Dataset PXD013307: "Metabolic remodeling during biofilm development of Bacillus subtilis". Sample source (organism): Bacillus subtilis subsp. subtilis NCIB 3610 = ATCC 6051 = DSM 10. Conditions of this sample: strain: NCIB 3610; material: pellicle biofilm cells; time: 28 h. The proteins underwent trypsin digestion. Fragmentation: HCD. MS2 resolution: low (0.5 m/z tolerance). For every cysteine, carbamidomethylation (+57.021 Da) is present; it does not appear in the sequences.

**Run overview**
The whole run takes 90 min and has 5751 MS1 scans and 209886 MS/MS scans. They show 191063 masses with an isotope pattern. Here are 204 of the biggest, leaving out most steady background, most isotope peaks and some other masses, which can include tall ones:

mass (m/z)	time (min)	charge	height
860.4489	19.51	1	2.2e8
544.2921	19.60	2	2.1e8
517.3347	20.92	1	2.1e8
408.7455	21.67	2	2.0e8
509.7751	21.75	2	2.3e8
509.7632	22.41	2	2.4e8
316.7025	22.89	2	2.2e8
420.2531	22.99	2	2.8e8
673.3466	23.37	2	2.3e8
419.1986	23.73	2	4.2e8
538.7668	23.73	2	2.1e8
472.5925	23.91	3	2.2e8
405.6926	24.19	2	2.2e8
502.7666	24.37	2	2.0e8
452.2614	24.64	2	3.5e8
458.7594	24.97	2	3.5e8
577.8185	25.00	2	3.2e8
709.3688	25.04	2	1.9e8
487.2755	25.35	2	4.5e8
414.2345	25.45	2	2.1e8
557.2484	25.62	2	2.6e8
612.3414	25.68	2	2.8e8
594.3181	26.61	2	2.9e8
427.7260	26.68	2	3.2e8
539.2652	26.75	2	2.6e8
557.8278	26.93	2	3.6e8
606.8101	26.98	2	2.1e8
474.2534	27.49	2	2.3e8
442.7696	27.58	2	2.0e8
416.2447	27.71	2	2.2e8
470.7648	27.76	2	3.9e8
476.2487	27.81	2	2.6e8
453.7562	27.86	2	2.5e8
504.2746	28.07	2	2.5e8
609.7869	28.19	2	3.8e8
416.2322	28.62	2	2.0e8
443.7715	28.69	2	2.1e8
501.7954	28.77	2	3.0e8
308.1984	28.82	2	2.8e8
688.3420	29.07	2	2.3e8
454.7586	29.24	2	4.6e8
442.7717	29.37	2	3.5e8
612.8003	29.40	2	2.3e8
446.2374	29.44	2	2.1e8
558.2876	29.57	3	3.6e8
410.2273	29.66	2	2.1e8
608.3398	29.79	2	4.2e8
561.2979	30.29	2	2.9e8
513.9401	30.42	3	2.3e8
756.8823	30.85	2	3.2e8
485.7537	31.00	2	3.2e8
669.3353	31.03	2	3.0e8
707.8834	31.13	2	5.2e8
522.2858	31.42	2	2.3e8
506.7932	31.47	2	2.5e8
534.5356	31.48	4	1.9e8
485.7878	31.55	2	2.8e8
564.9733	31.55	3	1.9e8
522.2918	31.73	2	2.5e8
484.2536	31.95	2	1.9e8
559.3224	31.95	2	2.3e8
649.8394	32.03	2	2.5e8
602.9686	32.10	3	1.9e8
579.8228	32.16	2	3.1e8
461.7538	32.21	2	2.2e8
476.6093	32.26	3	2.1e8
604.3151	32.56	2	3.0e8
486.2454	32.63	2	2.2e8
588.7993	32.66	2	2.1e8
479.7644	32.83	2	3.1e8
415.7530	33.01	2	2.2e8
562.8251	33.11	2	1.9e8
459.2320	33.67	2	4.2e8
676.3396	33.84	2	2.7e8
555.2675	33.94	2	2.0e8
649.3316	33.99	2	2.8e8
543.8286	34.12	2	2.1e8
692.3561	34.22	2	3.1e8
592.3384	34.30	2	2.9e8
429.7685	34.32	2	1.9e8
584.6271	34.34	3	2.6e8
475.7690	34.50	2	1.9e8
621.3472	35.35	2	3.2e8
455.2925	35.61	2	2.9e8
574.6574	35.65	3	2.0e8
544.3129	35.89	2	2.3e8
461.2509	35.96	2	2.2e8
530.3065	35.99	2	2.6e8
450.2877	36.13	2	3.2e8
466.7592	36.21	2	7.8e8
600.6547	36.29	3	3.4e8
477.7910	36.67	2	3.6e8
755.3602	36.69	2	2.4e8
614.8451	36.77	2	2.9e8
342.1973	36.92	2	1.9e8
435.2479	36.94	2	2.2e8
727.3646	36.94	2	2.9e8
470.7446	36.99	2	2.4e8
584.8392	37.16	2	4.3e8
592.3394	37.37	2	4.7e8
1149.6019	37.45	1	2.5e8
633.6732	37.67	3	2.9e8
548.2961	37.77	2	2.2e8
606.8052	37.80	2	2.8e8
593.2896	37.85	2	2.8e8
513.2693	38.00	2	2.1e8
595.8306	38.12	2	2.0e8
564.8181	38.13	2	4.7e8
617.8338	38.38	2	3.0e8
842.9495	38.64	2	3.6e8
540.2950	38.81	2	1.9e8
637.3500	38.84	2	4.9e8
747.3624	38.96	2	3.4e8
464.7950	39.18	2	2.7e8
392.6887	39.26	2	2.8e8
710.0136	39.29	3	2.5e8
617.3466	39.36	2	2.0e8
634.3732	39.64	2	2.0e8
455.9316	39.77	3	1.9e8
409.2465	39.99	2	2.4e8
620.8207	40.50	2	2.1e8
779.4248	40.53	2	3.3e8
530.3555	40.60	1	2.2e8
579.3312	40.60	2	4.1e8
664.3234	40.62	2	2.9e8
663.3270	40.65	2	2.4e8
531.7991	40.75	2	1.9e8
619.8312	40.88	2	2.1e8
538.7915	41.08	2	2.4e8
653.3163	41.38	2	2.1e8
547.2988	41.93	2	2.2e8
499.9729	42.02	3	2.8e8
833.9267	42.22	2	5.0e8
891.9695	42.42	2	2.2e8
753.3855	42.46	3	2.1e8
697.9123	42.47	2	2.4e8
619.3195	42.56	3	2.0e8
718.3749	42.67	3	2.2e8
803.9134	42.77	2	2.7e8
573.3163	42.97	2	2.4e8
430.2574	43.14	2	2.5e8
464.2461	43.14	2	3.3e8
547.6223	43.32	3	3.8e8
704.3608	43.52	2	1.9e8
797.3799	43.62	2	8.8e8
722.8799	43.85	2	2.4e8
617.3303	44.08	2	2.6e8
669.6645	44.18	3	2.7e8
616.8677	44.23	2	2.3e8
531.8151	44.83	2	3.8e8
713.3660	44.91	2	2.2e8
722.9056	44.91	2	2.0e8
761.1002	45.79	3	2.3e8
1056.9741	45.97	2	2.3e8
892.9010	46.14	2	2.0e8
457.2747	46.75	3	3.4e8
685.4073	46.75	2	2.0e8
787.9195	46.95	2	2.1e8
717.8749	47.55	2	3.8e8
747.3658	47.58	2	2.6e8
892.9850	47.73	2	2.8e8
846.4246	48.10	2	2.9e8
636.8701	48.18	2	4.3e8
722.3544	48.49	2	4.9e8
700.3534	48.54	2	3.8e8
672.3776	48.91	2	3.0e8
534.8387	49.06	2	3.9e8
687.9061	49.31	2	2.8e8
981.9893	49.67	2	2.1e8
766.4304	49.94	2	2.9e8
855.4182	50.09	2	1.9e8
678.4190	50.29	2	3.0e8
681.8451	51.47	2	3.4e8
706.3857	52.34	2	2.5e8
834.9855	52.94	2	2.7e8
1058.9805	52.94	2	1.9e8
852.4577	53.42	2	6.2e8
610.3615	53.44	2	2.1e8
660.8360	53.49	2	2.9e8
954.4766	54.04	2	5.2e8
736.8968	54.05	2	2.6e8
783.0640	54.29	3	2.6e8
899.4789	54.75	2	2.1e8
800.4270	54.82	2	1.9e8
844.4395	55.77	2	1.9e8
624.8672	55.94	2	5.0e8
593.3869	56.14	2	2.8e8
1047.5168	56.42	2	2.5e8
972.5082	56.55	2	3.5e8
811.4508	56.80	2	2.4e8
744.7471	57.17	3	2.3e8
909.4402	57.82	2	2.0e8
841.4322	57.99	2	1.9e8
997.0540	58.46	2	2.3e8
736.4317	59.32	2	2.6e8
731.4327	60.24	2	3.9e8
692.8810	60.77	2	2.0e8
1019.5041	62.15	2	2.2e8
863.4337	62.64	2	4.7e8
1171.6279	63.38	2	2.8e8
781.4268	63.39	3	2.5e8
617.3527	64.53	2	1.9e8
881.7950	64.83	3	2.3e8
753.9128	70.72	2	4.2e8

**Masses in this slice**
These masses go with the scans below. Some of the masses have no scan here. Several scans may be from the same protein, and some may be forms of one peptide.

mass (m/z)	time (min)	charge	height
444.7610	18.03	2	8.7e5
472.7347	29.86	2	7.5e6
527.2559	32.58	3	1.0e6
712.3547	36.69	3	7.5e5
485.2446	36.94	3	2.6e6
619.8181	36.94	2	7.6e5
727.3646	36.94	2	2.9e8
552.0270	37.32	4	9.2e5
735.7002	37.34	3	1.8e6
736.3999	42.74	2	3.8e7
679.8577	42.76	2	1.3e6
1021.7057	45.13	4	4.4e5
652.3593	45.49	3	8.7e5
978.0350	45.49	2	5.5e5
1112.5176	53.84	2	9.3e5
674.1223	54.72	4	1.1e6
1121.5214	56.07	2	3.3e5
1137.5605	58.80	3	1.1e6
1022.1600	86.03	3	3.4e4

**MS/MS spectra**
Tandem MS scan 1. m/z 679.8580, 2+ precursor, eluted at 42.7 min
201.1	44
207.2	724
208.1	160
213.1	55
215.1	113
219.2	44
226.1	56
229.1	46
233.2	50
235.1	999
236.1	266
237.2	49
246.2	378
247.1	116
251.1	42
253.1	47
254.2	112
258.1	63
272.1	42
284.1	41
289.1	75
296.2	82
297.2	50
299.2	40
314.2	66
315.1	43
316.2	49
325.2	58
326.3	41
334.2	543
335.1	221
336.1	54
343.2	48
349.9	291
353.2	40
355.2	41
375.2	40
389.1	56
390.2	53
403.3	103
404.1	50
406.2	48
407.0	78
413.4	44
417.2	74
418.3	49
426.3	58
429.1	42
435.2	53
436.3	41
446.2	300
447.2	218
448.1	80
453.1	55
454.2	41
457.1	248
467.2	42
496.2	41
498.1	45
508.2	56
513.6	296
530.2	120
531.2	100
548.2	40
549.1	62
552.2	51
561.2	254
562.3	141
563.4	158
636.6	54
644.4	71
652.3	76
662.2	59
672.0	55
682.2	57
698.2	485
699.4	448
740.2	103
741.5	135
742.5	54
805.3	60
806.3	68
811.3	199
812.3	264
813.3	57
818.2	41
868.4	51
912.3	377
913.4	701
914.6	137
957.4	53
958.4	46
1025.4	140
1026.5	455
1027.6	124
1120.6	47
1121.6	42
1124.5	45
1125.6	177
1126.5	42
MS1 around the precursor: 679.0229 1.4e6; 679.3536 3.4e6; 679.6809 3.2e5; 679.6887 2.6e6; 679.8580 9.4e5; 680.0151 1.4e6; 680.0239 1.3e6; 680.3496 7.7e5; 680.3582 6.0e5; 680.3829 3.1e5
Annotated peaks: y2 246.2, y3 375.2, y4 446.2, y5 561.2, y6 698.2, y6++ 349.9, y7 811.3, y8 912.3, y9 1025.4, y10 1124.5, b2 235.1, b3 334.2, b4 447.2, b5 548.2, b8 913.4, y2-NH3 229.1, b3-H2O 316.2, b5-H2O 530.2, a2 207.2, b8++ or y8++ 457.1, b4 iso1 448.1, b8 iso1 914.6
Top candidate: SFVITIHDAEAR - confident, 99%

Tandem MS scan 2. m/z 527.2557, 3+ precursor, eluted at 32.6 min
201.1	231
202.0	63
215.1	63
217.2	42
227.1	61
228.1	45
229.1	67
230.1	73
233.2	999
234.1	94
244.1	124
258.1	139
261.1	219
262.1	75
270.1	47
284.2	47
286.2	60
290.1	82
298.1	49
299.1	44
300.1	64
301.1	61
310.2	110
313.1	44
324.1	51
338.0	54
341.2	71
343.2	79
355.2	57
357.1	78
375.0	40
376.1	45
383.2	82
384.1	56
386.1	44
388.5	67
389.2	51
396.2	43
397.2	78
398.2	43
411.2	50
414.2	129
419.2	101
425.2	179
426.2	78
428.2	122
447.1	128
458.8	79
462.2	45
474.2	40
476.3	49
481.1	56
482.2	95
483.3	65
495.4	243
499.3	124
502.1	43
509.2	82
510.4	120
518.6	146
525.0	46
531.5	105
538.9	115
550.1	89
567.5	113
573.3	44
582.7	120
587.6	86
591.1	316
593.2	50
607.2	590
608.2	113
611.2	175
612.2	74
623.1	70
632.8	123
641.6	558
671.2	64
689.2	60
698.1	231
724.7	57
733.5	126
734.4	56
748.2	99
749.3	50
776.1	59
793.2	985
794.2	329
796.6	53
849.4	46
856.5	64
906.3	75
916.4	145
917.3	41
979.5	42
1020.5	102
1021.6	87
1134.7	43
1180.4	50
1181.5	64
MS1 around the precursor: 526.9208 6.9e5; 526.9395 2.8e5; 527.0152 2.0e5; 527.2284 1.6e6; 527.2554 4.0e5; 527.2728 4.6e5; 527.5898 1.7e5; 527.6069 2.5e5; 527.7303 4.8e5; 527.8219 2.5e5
Annotated peaks: none made
Top candidate: unassigned

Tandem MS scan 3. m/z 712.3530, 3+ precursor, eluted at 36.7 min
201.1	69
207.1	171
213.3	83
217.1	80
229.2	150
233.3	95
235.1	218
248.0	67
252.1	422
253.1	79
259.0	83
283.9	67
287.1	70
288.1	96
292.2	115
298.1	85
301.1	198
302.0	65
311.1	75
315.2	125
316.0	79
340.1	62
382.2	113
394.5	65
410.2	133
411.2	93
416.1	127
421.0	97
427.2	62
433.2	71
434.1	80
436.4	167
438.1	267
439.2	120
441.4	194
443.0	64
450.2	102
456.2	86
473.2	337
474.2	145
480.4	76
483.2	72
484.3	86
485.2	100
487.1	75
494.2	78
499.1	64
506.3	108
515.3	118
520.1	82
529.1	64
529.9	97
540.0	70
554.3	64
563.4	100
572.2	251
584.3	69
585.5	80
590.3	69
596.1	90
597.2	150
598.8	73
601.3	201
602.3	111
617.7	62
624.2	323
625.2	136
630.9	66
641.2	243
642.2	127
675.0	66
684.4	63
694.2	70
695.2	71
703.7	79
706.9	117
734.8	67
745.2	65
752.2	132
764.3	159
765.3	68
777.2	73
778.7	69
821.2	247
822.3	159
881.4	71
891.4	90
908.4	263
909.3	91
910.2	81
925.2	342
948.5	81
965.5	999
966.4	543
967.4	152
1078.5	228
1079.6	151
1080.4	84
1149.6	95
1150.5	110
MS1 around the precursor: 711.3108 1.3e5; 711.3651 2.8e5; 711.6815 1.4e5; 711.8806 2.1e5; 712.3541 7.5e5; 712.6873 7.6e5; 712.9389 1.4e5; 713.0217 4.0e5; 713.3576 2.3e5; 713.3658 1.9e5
Annotated peaks: y4 416.1, y5 473.2, y6 601.3, y7 764.3, y8 821.2, y9 908.4, y10 965.5, y10++ 483.2, y11 1078.5, y12 1149.6, b2 252.1, b4 438.1, b5 624.2, b6 752.2, b7++ 450.2, y5-NH3 456.2, y6-NH3 584.3, y9-NH3 891.4, b2-NH3 235.1, b7-H2O 881.4, y5 iso1 474.2, b5 iso1 625.2, y7 iso1 765.3, y8 iso1 822.3, y9 iso1 909.3, y10 iso1 966.4, y11 iso1 1079.6
Top candidate: HNGEWKFSAIGSGYQGGLAR - confident, 99%

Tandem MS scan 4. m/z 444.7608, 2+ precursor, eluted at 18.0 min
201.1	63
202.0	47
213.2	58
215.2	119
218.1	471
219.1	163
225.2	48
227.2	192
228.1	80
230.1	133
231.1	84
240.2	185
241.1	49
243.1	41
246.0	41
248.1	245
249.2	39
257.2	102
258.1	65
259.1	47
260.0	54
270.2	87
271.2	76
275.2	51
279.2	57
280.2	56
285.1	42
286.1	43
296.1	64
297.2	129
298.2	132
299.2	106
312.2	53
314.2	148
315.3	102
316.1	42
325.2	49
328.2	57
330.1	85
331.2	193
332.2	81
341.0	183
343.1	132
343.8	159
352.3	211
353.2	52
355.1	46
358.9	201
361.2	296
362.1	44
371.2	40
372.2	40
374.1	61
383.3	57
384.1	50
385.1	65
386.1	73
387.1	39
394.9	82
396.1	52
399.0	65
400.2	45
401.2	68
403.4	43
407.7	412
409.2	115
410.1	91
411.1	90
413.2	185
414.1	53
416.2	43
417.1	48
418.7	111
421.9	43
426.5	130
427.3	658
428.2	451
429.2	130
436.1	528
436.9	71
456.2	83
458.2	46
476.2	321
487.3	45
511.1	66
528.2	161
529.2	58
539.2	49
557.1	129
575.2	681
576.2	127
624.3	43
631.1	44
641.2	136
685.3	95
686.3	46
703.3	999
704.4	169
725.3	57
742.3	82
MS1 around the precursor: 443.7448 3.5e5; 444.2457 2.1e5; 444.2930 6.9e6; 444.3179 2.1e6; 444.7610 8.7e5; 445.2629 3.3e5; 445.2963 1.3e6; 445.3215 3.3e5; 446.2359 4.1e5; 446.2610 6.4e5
Annotated peaks: y2 248.1, y3 361.2, y4 476.2, y5 575.2, y6 703.3, y6++ 352.3, b3 314.2, b4 413.2, b5 528.2, b7 742.3, y4-H2O 458.2, b3-H2O 296.1, b3-NH3 297.2, b5-NH3 511.1, b6-NH3 624.3, a3 286.1, parent-H2O++ 436.1, y3 iso1 362.1, b4 iso1 414.1, b5 iso1 529.2, y5 iso1 576.2, y6 iso1 704.4
Top candidate: GQKVDLTK - confident, 99%

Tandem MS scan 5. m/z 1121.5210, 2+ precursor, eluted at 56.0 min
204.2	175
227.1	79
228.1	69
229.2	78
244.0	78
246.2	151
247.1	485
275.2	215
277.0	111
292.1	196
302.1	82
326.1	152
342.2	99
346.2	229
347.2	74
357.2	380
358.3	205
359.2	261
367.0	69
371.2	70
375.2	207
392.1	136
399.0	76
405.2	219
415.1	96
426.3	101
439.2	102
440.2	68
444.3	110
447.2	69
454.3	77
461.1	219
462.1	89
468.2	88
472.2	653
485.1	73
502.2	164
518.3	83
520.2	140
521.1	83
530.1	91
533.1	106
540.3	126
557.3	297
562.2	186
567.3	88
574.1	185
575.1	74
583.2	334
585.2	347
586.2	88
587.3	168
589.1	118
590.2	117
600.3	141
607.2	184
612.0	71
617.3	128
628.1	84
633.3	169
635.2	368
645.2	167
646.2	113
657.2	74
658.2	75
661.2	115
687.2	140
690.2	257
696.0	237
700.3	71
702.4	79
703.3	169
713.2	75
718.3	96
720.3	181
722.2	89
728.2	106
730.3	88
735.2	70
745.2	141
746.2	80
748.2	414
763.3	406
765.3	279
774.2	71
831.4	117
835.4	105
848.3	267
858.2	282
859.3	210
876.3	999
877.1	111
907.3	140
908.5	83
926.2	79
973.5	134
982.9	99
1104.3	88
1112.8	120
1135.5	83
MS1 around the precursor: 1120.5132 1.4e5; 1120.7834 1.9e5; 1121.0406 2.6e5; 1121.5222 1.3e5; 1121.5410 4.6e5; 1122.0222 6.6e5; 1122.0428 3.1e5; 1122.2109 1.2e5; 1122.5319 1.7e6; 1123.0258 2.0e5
Annotated peaks: y2 204.2, y3 275.2, y4 346.2, y5 461.1, y6 574.1, y7 687.2, b5 530.1, b6 645.2, b8 907.3, b10 1135.5, y6-NH3 557.3, b4-H2O 375.2, b7-H2O 774.2, a5 502.2, parent-H2O++ 1112.8, y5 iso1 462.1, y6 iso1 575.1, b8 iso1 908.5
Top candidate: YDGGHDFDLDSSVFLLDAAGK - confident, 99%

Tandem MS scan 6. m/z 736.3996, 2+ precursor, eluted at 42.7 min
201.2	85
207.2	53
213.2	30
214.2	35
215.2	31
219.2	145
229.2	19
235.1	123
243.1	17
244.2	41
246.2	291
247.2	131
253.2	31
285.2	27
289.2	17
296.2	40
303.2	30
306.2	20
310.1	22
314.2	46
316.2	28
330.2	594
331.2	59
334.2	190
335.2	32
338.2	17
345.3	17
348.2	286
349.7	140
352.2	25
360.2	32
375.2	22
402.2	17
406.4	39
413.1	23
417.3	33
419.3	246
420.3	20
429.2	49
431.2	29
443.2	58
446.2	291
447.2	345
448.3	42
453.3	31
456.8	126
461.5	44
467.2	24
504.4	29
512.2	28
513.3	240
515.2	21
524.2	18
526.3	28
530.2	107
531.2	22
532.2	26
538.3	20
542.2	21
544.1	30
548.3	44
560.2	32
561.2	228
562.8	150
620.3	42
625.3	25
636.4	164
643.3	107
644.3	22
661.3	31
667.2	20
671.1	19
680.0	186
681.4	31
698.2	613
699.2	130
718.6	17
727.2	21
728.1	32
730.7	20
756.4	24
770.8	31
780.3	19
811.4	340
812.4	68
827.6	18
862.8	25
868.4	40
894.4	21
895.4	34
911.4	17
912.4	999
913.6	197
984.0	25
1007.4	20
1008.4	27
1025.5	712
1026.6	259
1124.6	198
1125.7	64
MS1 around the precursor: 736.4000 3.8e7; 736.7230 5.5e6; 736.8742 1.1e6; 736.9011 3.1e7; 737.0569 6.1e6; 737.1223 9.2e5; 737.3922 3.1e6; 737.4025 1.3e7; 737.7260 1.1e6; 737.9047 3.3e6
Compared with scan 1, the neutral mass is about 113.08 Da heavier. The two peak together, so the shorter may have broken off the longer in the ion source. The peaks in common include that scan's y4, y5, y6, y6++, y7, y8, y9 and y10. Shifted by that mass: scan 1's b2 to 348.2 (b3 here), b3 to 447.2 (b4 here), b4 to 560.2 (b5 here), b5 to 661.3 (b6 here).
Annotated peaks: y2 246.2, y3 375.2, y4 446.2, y5 561.2, y6 698.2, y6++ 349.7, y7 811.4, y8 912.4, y8++ 456.8, y9 1025.5, y9++ 513.3, y10 1124.6, y10++ 562.8, y11++ 636.4, y12++ 680.0, b2 201.2, b3 348.2, b4 447.2, b5 560.2, b6 661.3, b8 911.4, y6-NH3 681.4, y8-NH3 895.4, y9-H2O 1007.4, b3-H2O 330.2, b5-H2O 542.2, b6-H2O 643.3, b7-H2O 756.4, a4 419.3, a5 532.2, b4 iso1 448.3, b6-H2O iso1 644.3, y6 iso1 699.2, y7 iso1 812.4, y8 iso1 913.6, y9 iso1 1026.6, y10 iso1 1125.7
Top candidate: ISFVITIHDAEAR - confident, 99%

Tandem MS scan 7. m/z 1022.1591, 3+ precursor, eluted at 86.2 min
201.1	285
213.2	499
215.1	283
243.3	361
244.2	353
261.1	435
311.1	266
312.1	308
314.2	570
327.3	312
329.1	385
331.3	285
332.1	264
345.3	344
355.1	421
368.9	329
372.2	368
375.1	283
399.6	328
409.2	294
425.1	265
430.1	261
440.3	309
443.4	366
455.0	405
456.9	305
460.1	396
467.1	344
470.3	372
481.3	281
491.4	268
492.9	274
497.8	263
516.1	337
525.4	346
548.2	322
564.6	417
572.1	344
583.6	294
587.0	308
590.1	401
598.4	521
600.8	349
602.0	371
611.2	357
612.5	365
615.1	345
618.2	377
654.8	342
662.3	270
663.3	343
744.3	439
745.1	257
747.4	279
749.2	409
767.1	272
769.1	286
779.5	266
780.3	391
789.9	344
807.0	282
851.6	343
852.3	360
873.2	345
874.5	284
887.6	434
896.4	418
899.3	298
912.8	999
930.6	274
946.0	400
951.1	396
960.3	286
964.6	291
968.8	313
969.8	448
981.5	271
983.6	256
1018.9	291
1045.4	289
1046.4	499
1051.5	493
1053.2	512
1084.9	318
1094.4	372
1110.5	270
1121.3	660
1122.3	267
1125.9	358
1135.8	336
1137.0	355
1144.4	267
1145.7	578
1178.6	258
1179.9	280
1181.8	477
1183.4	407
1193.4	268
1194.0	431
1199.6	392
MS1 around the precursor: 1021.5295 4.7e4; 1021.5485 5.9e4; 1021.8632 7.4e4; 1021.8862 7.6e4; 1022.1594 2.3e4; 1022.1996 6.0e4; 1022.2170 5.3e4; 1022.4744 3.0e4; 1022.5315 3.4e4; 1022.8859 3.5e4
Annotated peaks: none made
Top candidate: none found

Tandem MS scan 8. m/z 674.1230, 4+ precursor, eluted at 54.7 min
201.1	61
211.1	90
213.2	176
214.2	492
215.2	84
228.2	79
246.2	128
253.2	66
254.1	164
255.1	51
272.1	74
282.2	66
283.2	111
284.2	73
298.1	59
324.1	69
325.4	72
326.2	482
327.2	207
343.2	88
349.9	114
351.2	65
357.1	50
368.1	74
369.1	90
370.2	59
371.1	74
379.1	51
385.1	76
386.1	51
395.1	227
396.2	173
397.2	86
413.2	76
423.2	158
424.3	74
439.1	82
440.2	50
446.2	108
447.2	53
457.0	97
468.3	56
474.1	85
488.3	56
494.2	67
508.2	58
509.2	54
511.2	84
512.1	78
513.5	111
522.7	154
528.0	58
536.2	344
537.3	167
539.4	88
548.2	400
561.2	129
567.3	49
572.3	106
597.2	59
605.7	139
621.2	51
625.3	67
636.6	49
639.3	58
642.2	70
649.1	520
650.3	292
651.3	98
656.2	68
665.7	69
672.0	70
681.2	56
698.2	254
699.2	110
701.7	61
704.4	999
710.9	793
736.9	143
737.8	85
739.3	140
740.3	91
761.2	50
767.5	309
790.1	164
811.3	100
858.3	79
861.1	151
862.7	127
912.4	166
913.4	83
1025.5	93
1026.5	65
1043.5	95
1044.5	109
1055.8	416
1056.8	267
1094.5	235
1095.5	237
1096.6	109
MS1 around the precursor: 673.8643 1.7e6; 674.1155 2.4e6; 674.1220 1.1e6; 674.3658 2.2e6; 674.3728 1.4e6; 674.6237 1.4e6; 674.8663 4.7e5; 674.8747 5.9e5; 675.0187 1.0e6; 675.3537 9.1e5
Against scan 6, the neutral mass is about 1221.68 Da heavier. Recurring here: scan 6's y2, y4, y5, y6, y7, y8, y9 and y9++.
Annotated peaks: y2 246.2, y4 446.2, y5 561.2, y6 698.2, y7 811.3, y8 912.4, y9 1025.5, y9++ 513.5, y19++ 1055.8, y19+++ 704.4, y22+++ 790.1, b2 214.2, b11 1094.5, y3-H2O 357.1, b5-NH3 468.3, b6-NH3 567.3, y6 iso1 699.2, y8 iso1 913.4, y9 iso1 1026.5
Top candidate: VNLSAVPANIDKISFVITIHDAEAR - confident, 99%

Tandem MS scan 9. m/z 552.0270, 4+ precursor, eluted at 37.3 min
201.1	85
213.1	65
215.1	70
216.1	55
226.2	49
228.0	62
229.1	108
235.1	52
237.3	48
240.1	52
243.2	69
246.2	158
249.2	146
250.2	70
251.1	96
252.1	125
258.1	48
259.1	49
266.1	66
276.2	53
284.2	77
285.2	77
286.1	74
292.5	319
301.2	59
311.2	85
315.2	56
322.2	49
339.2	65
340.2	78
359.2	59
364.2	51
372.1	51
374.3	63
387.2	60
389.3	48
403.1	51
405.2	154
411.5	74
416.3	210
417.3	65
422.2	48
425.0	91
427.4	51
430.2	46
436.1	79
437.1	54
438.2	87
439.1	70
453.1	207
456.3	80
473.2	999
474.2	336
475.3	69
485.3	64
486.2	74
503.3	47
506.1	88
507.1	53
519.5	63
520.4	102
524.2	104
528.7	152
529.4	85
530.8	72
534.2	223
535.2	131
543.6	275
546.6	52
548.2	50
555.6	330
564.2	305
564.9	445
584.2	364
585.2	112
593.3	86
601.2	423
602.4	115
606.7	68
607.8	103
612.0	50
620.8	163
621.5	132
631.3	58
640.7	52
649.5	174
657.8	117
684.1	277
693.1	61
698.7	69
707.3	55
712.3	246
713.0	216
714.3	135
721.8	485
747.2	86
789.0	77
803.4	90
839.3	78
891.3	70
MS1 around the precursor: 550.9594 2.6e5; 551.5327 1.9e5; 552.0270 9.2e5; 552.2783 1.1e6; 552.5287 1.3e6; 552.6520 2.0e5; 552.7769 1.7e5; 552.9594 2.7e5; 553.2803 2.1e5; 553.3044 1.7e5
Against scan 3, this peptide measures about 70.04 Da heavier. The peaks in common include scan 3's b2, b4, y4, y5 and y6.
Annotated peaks: y2 246.2, y3 359.2, y4 416.3, y5 473.2, y6 601.2, b2 252.1, b4 438.2, b9++ 564.2, b10++ 620.8, b11++ 649.5, b13++ 721.8, y2-NH3 229.1, y8-H2O or b14++ 803.4, y4 iso1 417.3, y5 iso1 474.2, y6 iso1 602.4
Top candidate: HNGEWK[Butyryl]FSAIGSGYQGGLAR - fairly confident, 85%; else something unlisted - doubtful, 15%

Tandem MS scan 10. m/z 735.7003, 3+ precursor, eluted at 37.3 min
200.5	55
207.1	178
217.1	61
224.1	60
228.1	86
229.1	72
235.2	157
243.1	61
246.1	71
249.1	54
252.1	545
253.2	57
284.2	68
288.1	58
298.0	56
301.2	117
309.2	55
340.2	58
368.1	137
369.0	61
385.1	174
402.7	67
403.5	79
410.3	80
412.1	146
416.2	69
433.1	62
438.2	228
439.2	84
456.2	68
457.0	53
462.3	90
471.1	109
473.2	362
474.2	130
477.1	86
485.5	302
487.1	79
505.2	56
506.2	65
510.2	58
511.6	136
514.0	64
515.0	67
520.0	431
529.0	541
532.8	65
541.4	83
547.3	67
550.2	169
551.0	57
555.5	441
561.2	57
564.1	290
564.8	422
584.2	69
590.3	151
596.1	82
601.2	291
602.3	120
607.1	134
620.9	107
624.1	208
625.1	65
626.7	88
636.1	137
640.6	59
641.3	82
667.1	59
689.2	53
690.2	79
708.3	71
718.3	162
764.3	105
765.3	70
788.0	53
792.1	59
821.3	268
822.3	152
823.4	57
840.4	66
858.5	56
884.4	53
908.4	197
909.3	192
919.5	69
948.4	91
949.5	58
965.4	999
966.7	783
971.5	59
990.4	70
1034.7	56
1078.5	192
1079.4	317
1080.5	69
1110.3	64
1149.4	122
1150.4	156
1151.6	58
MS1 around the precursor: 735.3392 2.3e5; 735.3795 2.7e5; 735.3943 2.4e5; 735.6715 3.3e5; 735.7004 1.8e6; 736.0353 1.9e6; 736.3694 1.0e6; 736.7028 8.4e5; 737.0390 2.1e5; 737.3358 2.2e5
Same neutral mass as scan 9, at another charge and at about the same time. Recurring here: scan 9's b2, b4, b9++, b10++, y2, y4, y5 and y6.
Annotated peaks: y2 246.1, y4 416.2, y5 473.2, y6 601.2, y6++ 301.2, y7 764.3, y8 821.3, y9 908.4, y10 965.4, y11 1078.5, y12 1149.4, y16++ 884.4, b2 252.1, b3 309.2, b4 438.2, b5 624.1, b7++ 485.5, b8++ 529.0, b9++ 564.1, b10++ 620.9, b12+++ 462.3, y2-H2O 228.1, b5-NH3 607.1, a2 224.1, a5 596.1, b4 iso1 439.2, y5 iso1 474.2, y6 iso1 602.3, b5 iso1 625.1
Top candidate: HNGEWK[Butyryl]FSAIGSGYQGGLAR - leaning, 80%; else something unlisted - doubtful, 20%

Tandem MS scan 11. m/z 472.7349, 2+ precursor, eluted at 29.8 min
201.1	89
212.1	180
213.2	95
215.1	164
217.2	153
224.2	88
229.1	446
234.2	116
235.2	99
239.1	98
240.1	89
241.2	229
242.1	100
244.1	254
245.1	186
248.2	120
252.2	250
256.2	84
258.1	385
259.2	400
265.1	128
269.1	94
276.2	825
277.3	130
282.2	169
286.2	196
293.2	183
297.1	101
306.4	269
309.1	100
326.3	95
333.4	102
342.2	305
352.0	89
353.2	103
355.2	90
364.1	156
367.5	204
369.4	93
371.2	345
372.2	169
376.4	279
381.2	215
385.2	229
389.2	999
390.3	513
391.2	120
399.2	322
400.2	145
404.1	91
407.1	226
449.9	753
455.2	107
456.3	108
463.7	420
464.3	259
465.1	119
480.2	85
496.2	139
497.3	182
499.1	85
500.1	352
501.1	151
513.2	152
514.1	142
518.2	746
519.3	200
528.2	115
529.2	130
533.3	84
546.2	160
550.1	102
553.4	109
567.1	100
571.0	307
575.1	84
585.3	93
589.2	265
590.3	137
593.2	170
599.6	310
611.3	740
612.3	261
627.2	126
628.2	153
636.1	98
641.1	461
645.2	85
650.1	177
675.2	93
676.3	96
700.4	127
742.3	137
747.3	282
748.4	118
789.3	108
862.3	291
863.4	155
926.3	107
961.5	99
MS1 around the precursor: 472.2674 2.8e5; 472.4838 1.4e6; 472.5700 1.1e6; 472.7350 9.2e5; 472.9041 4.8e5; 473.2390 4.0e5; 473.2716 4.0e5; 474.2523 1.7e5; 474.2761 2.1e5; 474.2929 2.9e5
Annotated peaks: none made
Top candidate: unidentified

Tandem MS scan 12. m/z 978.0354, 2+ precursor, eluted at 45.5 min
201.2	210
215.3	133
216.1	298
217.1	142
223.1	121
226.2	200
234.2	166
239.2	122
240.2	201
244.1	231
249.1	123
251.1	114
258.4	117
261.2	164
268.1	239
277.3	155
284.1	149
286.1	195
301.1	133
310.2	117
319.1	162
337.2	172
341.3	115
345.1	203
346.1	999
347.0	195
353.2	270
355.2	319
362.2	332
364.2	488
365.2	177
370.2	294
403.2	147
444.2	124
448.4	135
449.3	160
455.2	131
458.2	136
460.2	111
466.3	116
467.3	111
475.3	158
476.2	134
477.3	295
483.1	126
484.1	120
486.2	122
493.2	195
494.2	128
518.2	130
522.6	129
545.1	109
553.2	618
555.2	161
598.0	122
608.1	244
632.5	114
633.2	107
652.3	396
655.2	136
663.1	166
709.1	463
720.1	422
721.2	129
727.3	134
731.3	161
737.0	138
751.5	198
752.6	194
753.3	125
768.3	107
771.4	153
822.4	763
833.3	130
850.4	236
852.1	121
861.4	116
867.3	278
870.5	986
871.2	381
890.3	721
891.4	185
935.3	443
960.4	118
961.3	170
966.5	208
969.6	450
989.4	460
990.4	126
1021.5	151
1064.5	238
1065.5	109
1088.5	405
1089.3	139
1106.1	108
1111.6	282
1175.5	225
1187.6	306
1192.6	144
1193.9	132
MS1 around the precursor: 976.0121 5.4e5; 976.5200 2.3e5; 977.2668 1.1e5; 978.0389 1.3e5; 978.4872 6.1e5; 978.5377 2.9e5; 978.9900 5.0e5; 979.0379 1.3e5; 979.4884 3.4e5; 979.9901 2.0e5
Annotated peaks: y2 261.2, y3 362.2, y4 477.3, y5 663.1, y6 720.1, y7 833.3, y8 890.3, y9 989.4, y10 1088.5, y11 1187.6, y13++ 737.0, y15++ 822.4, y16++ 870.5, b2 216.1, b4 370.2, b5 483.1, b7 768.3, b8 867.3, b9 966.5, y2-NH3 244.1, b4-NH3 353.2, b5-NH3 466.3, b6-NH3 553.2, b8-NH3 850.4, a5 455.2, y6 iso1 721.2, y8 iso1 891.4, y9 iso1 990.4, y10 iso1 1089.3
Top candidate: TNPGLSK[Butyryl]VVVGLGWDTNK - fairly confident, 90%

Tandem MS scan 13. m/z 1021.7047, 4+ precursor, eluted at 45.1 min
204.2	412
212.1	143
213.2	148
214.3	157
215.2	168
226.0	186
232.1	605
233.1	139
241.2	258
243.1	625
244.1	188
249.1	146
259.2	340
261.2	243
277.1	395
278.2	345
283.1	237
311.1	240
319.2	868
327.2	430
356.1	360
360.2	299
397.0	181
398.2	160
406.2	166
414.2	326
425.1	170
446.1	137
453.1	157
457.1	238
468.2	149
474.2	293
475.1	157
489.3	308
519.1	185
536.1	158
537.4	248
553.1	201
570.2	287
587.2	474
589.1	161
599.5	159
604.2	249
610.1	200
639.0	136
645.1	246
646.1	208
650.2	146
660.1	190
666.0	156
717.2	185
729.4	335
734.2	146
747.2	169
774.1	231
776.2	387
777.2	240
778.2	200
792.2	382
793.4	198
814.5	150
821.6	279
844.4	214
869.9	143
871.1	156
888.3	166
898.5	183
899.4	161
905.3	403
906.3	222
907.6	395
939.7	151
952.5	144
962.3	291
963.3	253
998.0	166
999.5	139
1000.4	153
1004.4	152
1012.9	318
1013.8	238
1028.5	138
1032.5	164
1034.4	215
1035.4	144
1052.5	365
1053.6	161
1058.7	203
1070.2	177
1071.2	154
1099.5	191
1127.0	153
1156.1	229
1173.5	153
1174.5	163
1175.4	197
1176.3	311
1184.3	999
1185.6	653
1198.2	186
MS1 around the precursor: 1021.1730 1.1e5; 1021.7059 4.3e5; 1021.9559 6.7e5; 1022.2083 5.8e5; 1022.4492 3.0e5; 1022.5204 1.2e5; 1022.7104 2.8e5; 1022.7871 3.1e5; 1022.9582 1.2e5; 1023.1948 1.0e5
Annotated peaks: y3 360.2, y4 489.3, y5 604.2, y7 776.2, y9 962.3, y34+++ 1185.6, b2 232.1, b3 319.2, b7 792.2, b9 1052.5, b9-H2O 1034.4, a2 204.2, b8-NH3 or y8-NH3 888.3, y8 or b8 905.3, y7 iso1 777.2, b7 iso1 793.4, b9 iso1 1053.6
Top candidate: CASPNDFIFYNQLEGGNGSVVHSGDNLTGAGEGDDENVK - fairly confident, 90%

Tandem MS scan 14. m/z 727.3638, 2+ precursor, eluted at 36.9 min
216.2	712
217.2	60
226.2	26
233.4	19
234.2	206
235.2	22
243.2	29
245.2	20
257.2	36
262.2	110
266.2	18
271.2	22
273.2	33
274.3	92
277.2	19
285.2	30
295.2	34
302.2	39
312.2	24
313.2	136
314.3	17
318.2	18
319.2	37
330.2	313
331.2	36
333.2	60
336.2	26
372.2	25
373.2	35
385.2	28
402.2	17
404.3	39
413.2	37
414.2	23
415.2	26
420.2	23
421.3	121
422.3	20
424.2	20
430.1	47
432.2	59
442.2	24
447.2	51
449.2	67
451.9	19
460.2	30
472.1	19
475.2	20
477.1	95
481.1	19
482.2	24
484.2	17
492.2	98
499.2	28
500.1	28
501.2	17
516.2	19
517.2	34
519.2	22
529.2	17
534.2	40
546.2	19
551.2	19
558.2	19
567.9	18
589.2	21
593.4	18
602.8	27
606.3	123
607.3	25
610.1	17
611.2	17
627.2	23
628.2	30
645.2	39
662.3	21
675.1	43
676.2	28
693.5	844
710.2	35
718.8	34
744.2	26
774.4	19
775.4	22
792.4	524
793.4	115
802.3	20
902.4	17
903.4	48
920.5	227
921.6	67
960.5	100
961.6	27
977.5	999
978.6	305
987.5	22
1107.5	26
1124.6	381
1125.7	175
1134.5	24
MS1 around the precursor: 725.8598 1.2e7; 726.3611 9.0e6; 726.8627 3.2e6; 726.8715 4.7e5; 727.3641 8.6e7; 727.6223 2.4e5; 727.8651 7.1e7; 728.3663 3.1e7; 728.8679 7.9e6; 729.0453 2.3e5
Annotated peaks: y2 274.3, y3 421.3, y4 492.2, y5 606.3, y6 693.5, y7 792.4, y8 920.5, y9 977.5, y10 1124.6, b2 216.2, b3 330.2, b4 477.1, b5 534.2, b6 662.3, y2-NH3 257.2, y3-NH3 404.3, y8-NH3 903.4, y9-NH3 960.5, b3-H2O 312.2, b3-NH3 313.2, b4-NH3 460.2, b5-NH3 517.2, a3 302.2, a4 449.2, y3 iso1 422.3, y5 iso1 607.3, y7 iso1 793.4, y8 iso1 921.6, y9-NH3 iso1 961.6, y9 iso1 978.6, y10 iso1 1125.7
Top candidate: SQNFGQVSNAFVR - confident, 99%

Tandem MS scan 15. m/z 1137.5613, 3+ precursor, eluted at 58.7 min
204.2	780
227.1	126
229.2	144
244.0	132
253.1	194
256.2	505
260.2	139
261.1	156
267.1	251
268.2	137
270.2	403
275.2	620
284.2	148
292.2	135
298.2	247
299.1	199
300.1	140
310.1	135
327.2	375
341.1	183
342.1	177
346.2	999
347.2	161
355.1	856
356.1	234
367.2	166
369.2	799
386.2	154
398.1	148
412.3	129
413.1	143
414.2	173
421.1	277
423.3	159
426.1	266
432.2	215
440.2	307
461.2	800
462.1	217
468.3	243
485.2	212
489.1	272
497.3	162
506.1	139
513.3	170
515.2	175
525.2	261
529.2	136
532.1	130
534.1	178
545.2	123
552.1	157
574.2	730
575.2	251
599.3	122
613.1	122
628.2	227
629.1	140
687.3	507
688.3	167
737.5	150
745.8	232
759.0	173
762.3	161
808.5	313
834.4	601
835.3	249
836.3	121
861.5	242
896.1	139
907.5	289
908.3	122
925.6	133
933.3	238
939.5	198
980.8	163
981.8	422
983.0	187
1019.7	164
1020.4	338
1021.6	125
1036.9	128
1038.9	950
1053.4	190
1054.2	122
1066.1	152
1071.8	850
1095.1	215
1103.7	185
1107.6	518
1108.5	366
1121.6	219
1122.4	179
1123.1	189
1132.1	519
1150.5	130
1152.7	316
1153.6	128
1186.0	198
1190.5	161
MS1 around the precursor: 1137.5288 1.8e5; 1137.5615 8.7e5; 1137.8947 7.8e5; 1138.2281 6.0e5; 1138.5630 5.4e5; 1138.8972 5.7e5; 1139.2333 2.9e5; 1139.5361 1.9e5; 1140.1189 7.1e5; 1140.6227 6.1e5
Against scan 5, the neutral mass is about 1168.63 Da heavier. Shared peaks include that scan's y2, y3, y4, y5, y6 and y7.
Annotated peaks: y2 204.2, y3 275.2, y4 346.2, y5 461.2, y6 574.2, y7 687.3, y8 834.4, y10 1020.4, y11 1107.6, y17++ 925.6, y21++ 1121.6, y22++ 1186.0, y30+++ 1071.8, b3 298.2, b4 355.1, b5 468.3, b6 525.2, b17++ 907.5, b18++ 980.8, b19++ 1038.9, b20++ 1095.1, b21++ 1152.7, a3 270.2, a6 497.3, b4 iso1 356.1, y5 iso1 462.1, y6 iso1 575.2, y7 iso1 688.3, y8 iso1 835.3, y11 iso1 1108.5
Top candidate: VVVGLGWDTNKYDGGHDFDLDSSVFLLDAAGK - confident, 99%

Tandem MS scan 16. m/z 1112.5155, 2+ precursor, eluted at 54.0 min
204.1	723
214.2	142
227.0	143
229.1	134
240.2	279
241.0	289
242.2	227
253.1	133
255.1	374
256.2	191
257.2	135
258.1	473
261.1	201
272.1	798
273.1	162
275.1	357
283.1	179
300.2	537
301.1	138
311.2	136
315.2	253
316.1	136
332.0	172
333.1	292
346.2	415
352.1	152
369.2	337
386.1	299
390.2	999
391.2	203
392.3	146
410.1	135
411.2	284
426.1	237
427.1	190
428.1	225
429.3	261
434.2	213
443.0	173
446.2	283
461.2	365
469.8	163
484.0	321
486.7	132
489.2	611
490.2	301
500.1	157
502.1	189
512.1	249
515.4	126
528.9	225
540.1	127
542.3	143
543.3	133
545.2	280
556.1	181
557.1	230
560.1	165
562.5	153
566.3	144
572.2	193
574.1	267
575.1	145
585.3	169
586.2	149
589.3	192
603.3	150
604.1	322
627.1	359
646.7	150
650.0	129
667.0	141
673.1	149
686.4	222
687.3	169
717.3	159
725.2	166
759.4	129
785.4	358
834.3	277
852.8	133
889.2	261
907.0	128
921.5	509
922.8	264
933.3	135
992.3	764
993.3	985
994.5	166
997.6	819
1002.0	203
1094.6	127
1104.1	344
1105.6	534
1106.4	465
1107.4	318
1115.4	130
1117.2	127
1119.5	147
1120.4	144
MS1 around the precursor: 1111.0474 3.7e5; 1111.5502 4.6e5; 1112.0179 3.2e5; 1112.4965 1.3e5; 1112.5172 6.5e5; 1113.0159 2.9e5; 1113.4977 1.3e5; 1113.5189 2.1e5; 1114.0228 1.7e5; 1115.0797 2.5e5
Compared with scan 5, the neutral mass is about 18.01 Da lighter. Recurring here: scan 5's y2, y3, y4, y5 and y6. Shifted by that mass: scan 5's b5 to 512.1, b6 to 627.1, b8 to 889.2.
Annotated peaks: y2 204.1, y3 275.1, y4 346.2, y5 461.2, y6 574.1, b2 261.1, b5 512.1, b6 627.1, b8 889.2
Top candidate: YD[Dehydrated]GGHDFDLDSSVFLLDAAGK - fairly confident, 85%; else something unlisted - doubtful, 15%

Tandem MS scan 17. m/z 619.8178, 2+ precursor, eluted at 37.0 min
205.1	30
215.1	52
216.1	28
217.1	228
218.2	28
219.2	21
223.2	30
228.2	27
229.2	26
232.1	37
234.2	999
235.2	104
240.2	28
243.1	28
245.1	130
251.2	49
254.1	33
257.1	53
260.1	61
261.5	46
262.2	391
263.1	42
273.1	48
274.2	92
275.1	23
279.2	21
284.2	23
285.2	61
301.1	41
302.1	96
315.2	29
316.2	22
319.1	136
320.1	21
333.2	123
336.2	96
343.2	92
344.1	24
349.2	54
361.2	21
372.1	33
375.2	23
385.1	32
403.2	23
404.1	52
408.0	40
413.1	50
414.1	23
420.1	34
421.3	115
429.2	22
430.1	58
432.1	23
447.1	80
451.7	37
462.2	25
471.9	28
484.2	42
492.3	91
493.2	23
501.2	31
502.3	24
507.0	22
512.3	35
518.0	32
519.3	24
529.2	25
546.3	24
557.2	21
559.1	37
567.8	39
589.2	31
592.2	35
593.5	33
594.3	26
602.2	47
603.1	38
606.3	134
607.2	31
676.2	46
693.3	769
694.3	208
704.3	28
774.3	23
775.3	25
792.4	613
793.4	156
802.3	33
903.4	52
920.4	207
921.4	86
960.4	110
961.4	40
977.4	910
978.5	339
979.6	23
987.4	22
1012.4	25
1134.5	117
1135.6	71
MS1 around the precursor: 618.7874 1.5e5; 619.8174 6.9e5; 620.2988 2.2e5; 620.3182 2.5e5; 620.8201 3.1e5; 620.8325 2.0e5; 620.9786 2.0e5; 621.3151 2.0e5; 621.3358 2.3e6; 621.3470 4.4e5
Against scan 14, this peptide measures about 215.09 Da lighter. The two peak together, so the shorter may have broken off the longer in the ion source. The peaks in common include that scan's y2, y3, y4, y5, y6, y7, y8 and y9. Shifted by that mass: that scan's b4 to 262.2 (b2 here), b5 to 319.1 (b3 here), b6 to 447.1 (b4 here).
Annotated peaks: y2 274.2, y3 421.3, y4 492.3, y5 606.3, y6 693.3, y7 792.4, y8 920.4, y9 977.4, b2 262.2, b3 319.1, b4 447.1, b5 546.3, y2-NH3 257.1, y9-NH3 960.4, b2-NH3 245.1, b3-H2O 301.1, b3-NH3 302.1, b4-H2O 429.2, b4-NH3 430.1, b5-NH3 529.2, a2 234.2, y4 iso1 493.2, y5 iso1 607.2, y6 iso1 694.3, y7 iso1 793.4, y8 iso1 921.4, y9-NH3 iso1 961.4, y9 iso1 978.5
Top candidate: NFGQVSNAFVR - confident, 99%

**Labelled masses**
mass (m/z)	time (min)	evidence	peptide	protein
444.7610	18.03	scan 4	GQKVDLTK	yceD
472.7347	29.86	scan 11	no label	-
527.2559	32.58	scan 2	no label	-
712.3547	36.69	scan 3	HNGEWKFSAIGSGYQGGLAR	yceD
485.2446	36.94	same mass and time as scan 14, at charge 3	SQNFGQVSNAFVR	yceD (or a close relative)
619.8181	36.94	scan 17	NFGQVSNAFVR	yceD (or a close relative)
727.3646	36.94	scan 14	SQNFGQVSNAFVR	yceD (or a close relative)
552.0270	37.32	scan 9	HNGEWK[Butyryl]FSAIGSGYQGGLAR	yceD
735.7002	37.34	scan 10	HNGEWK[Butyryl]FSAIGSGYQGGLAR (uncertain)	yceD, if the peptide is right
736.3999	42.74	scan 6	ISFVITIHDAEAR	yceD
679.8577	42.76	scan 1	SFVITIHDAEAR	yceD
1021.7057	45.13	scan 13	CASPNDFIFYNQLEGGNGSVVHSGDNLTGAGEGDDENVK	yceD
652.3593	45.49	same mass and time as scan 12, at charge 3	TNPGLSK[Butyryl]VVVGLGWDTNK	yceD
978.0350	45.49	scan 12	TNPGLSK[Butyryl]VVVGLGWDTNK	yceD
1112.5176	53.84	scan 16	YD[Dehydrated]GGHDFDLDSSVFLLDAAGK	yceD
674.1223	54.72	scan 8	VNLSAVPANIDKISFVITIHDAEAR	yceD
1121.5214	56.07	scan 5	YDGGHDFDLDSSVFLLDAAGK	yceD
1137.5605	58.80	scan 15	VVVGLGWDTNKYDGGHDFDLDSSVFLLDAAGK	yceD
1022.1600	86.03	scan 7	no label	-

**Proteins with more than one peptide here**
- Scans 1, 3, 4, 5, 6, 8, 9, 12, 13, 14, 15, 16 and 17: 11 peptides of General stress protein 16U (yceD, P80875). These scans cover residues 8-131 and 164-183 of its 193 residues. 2 of the peptides could also come from a close relative. Scan 10 may belong here too.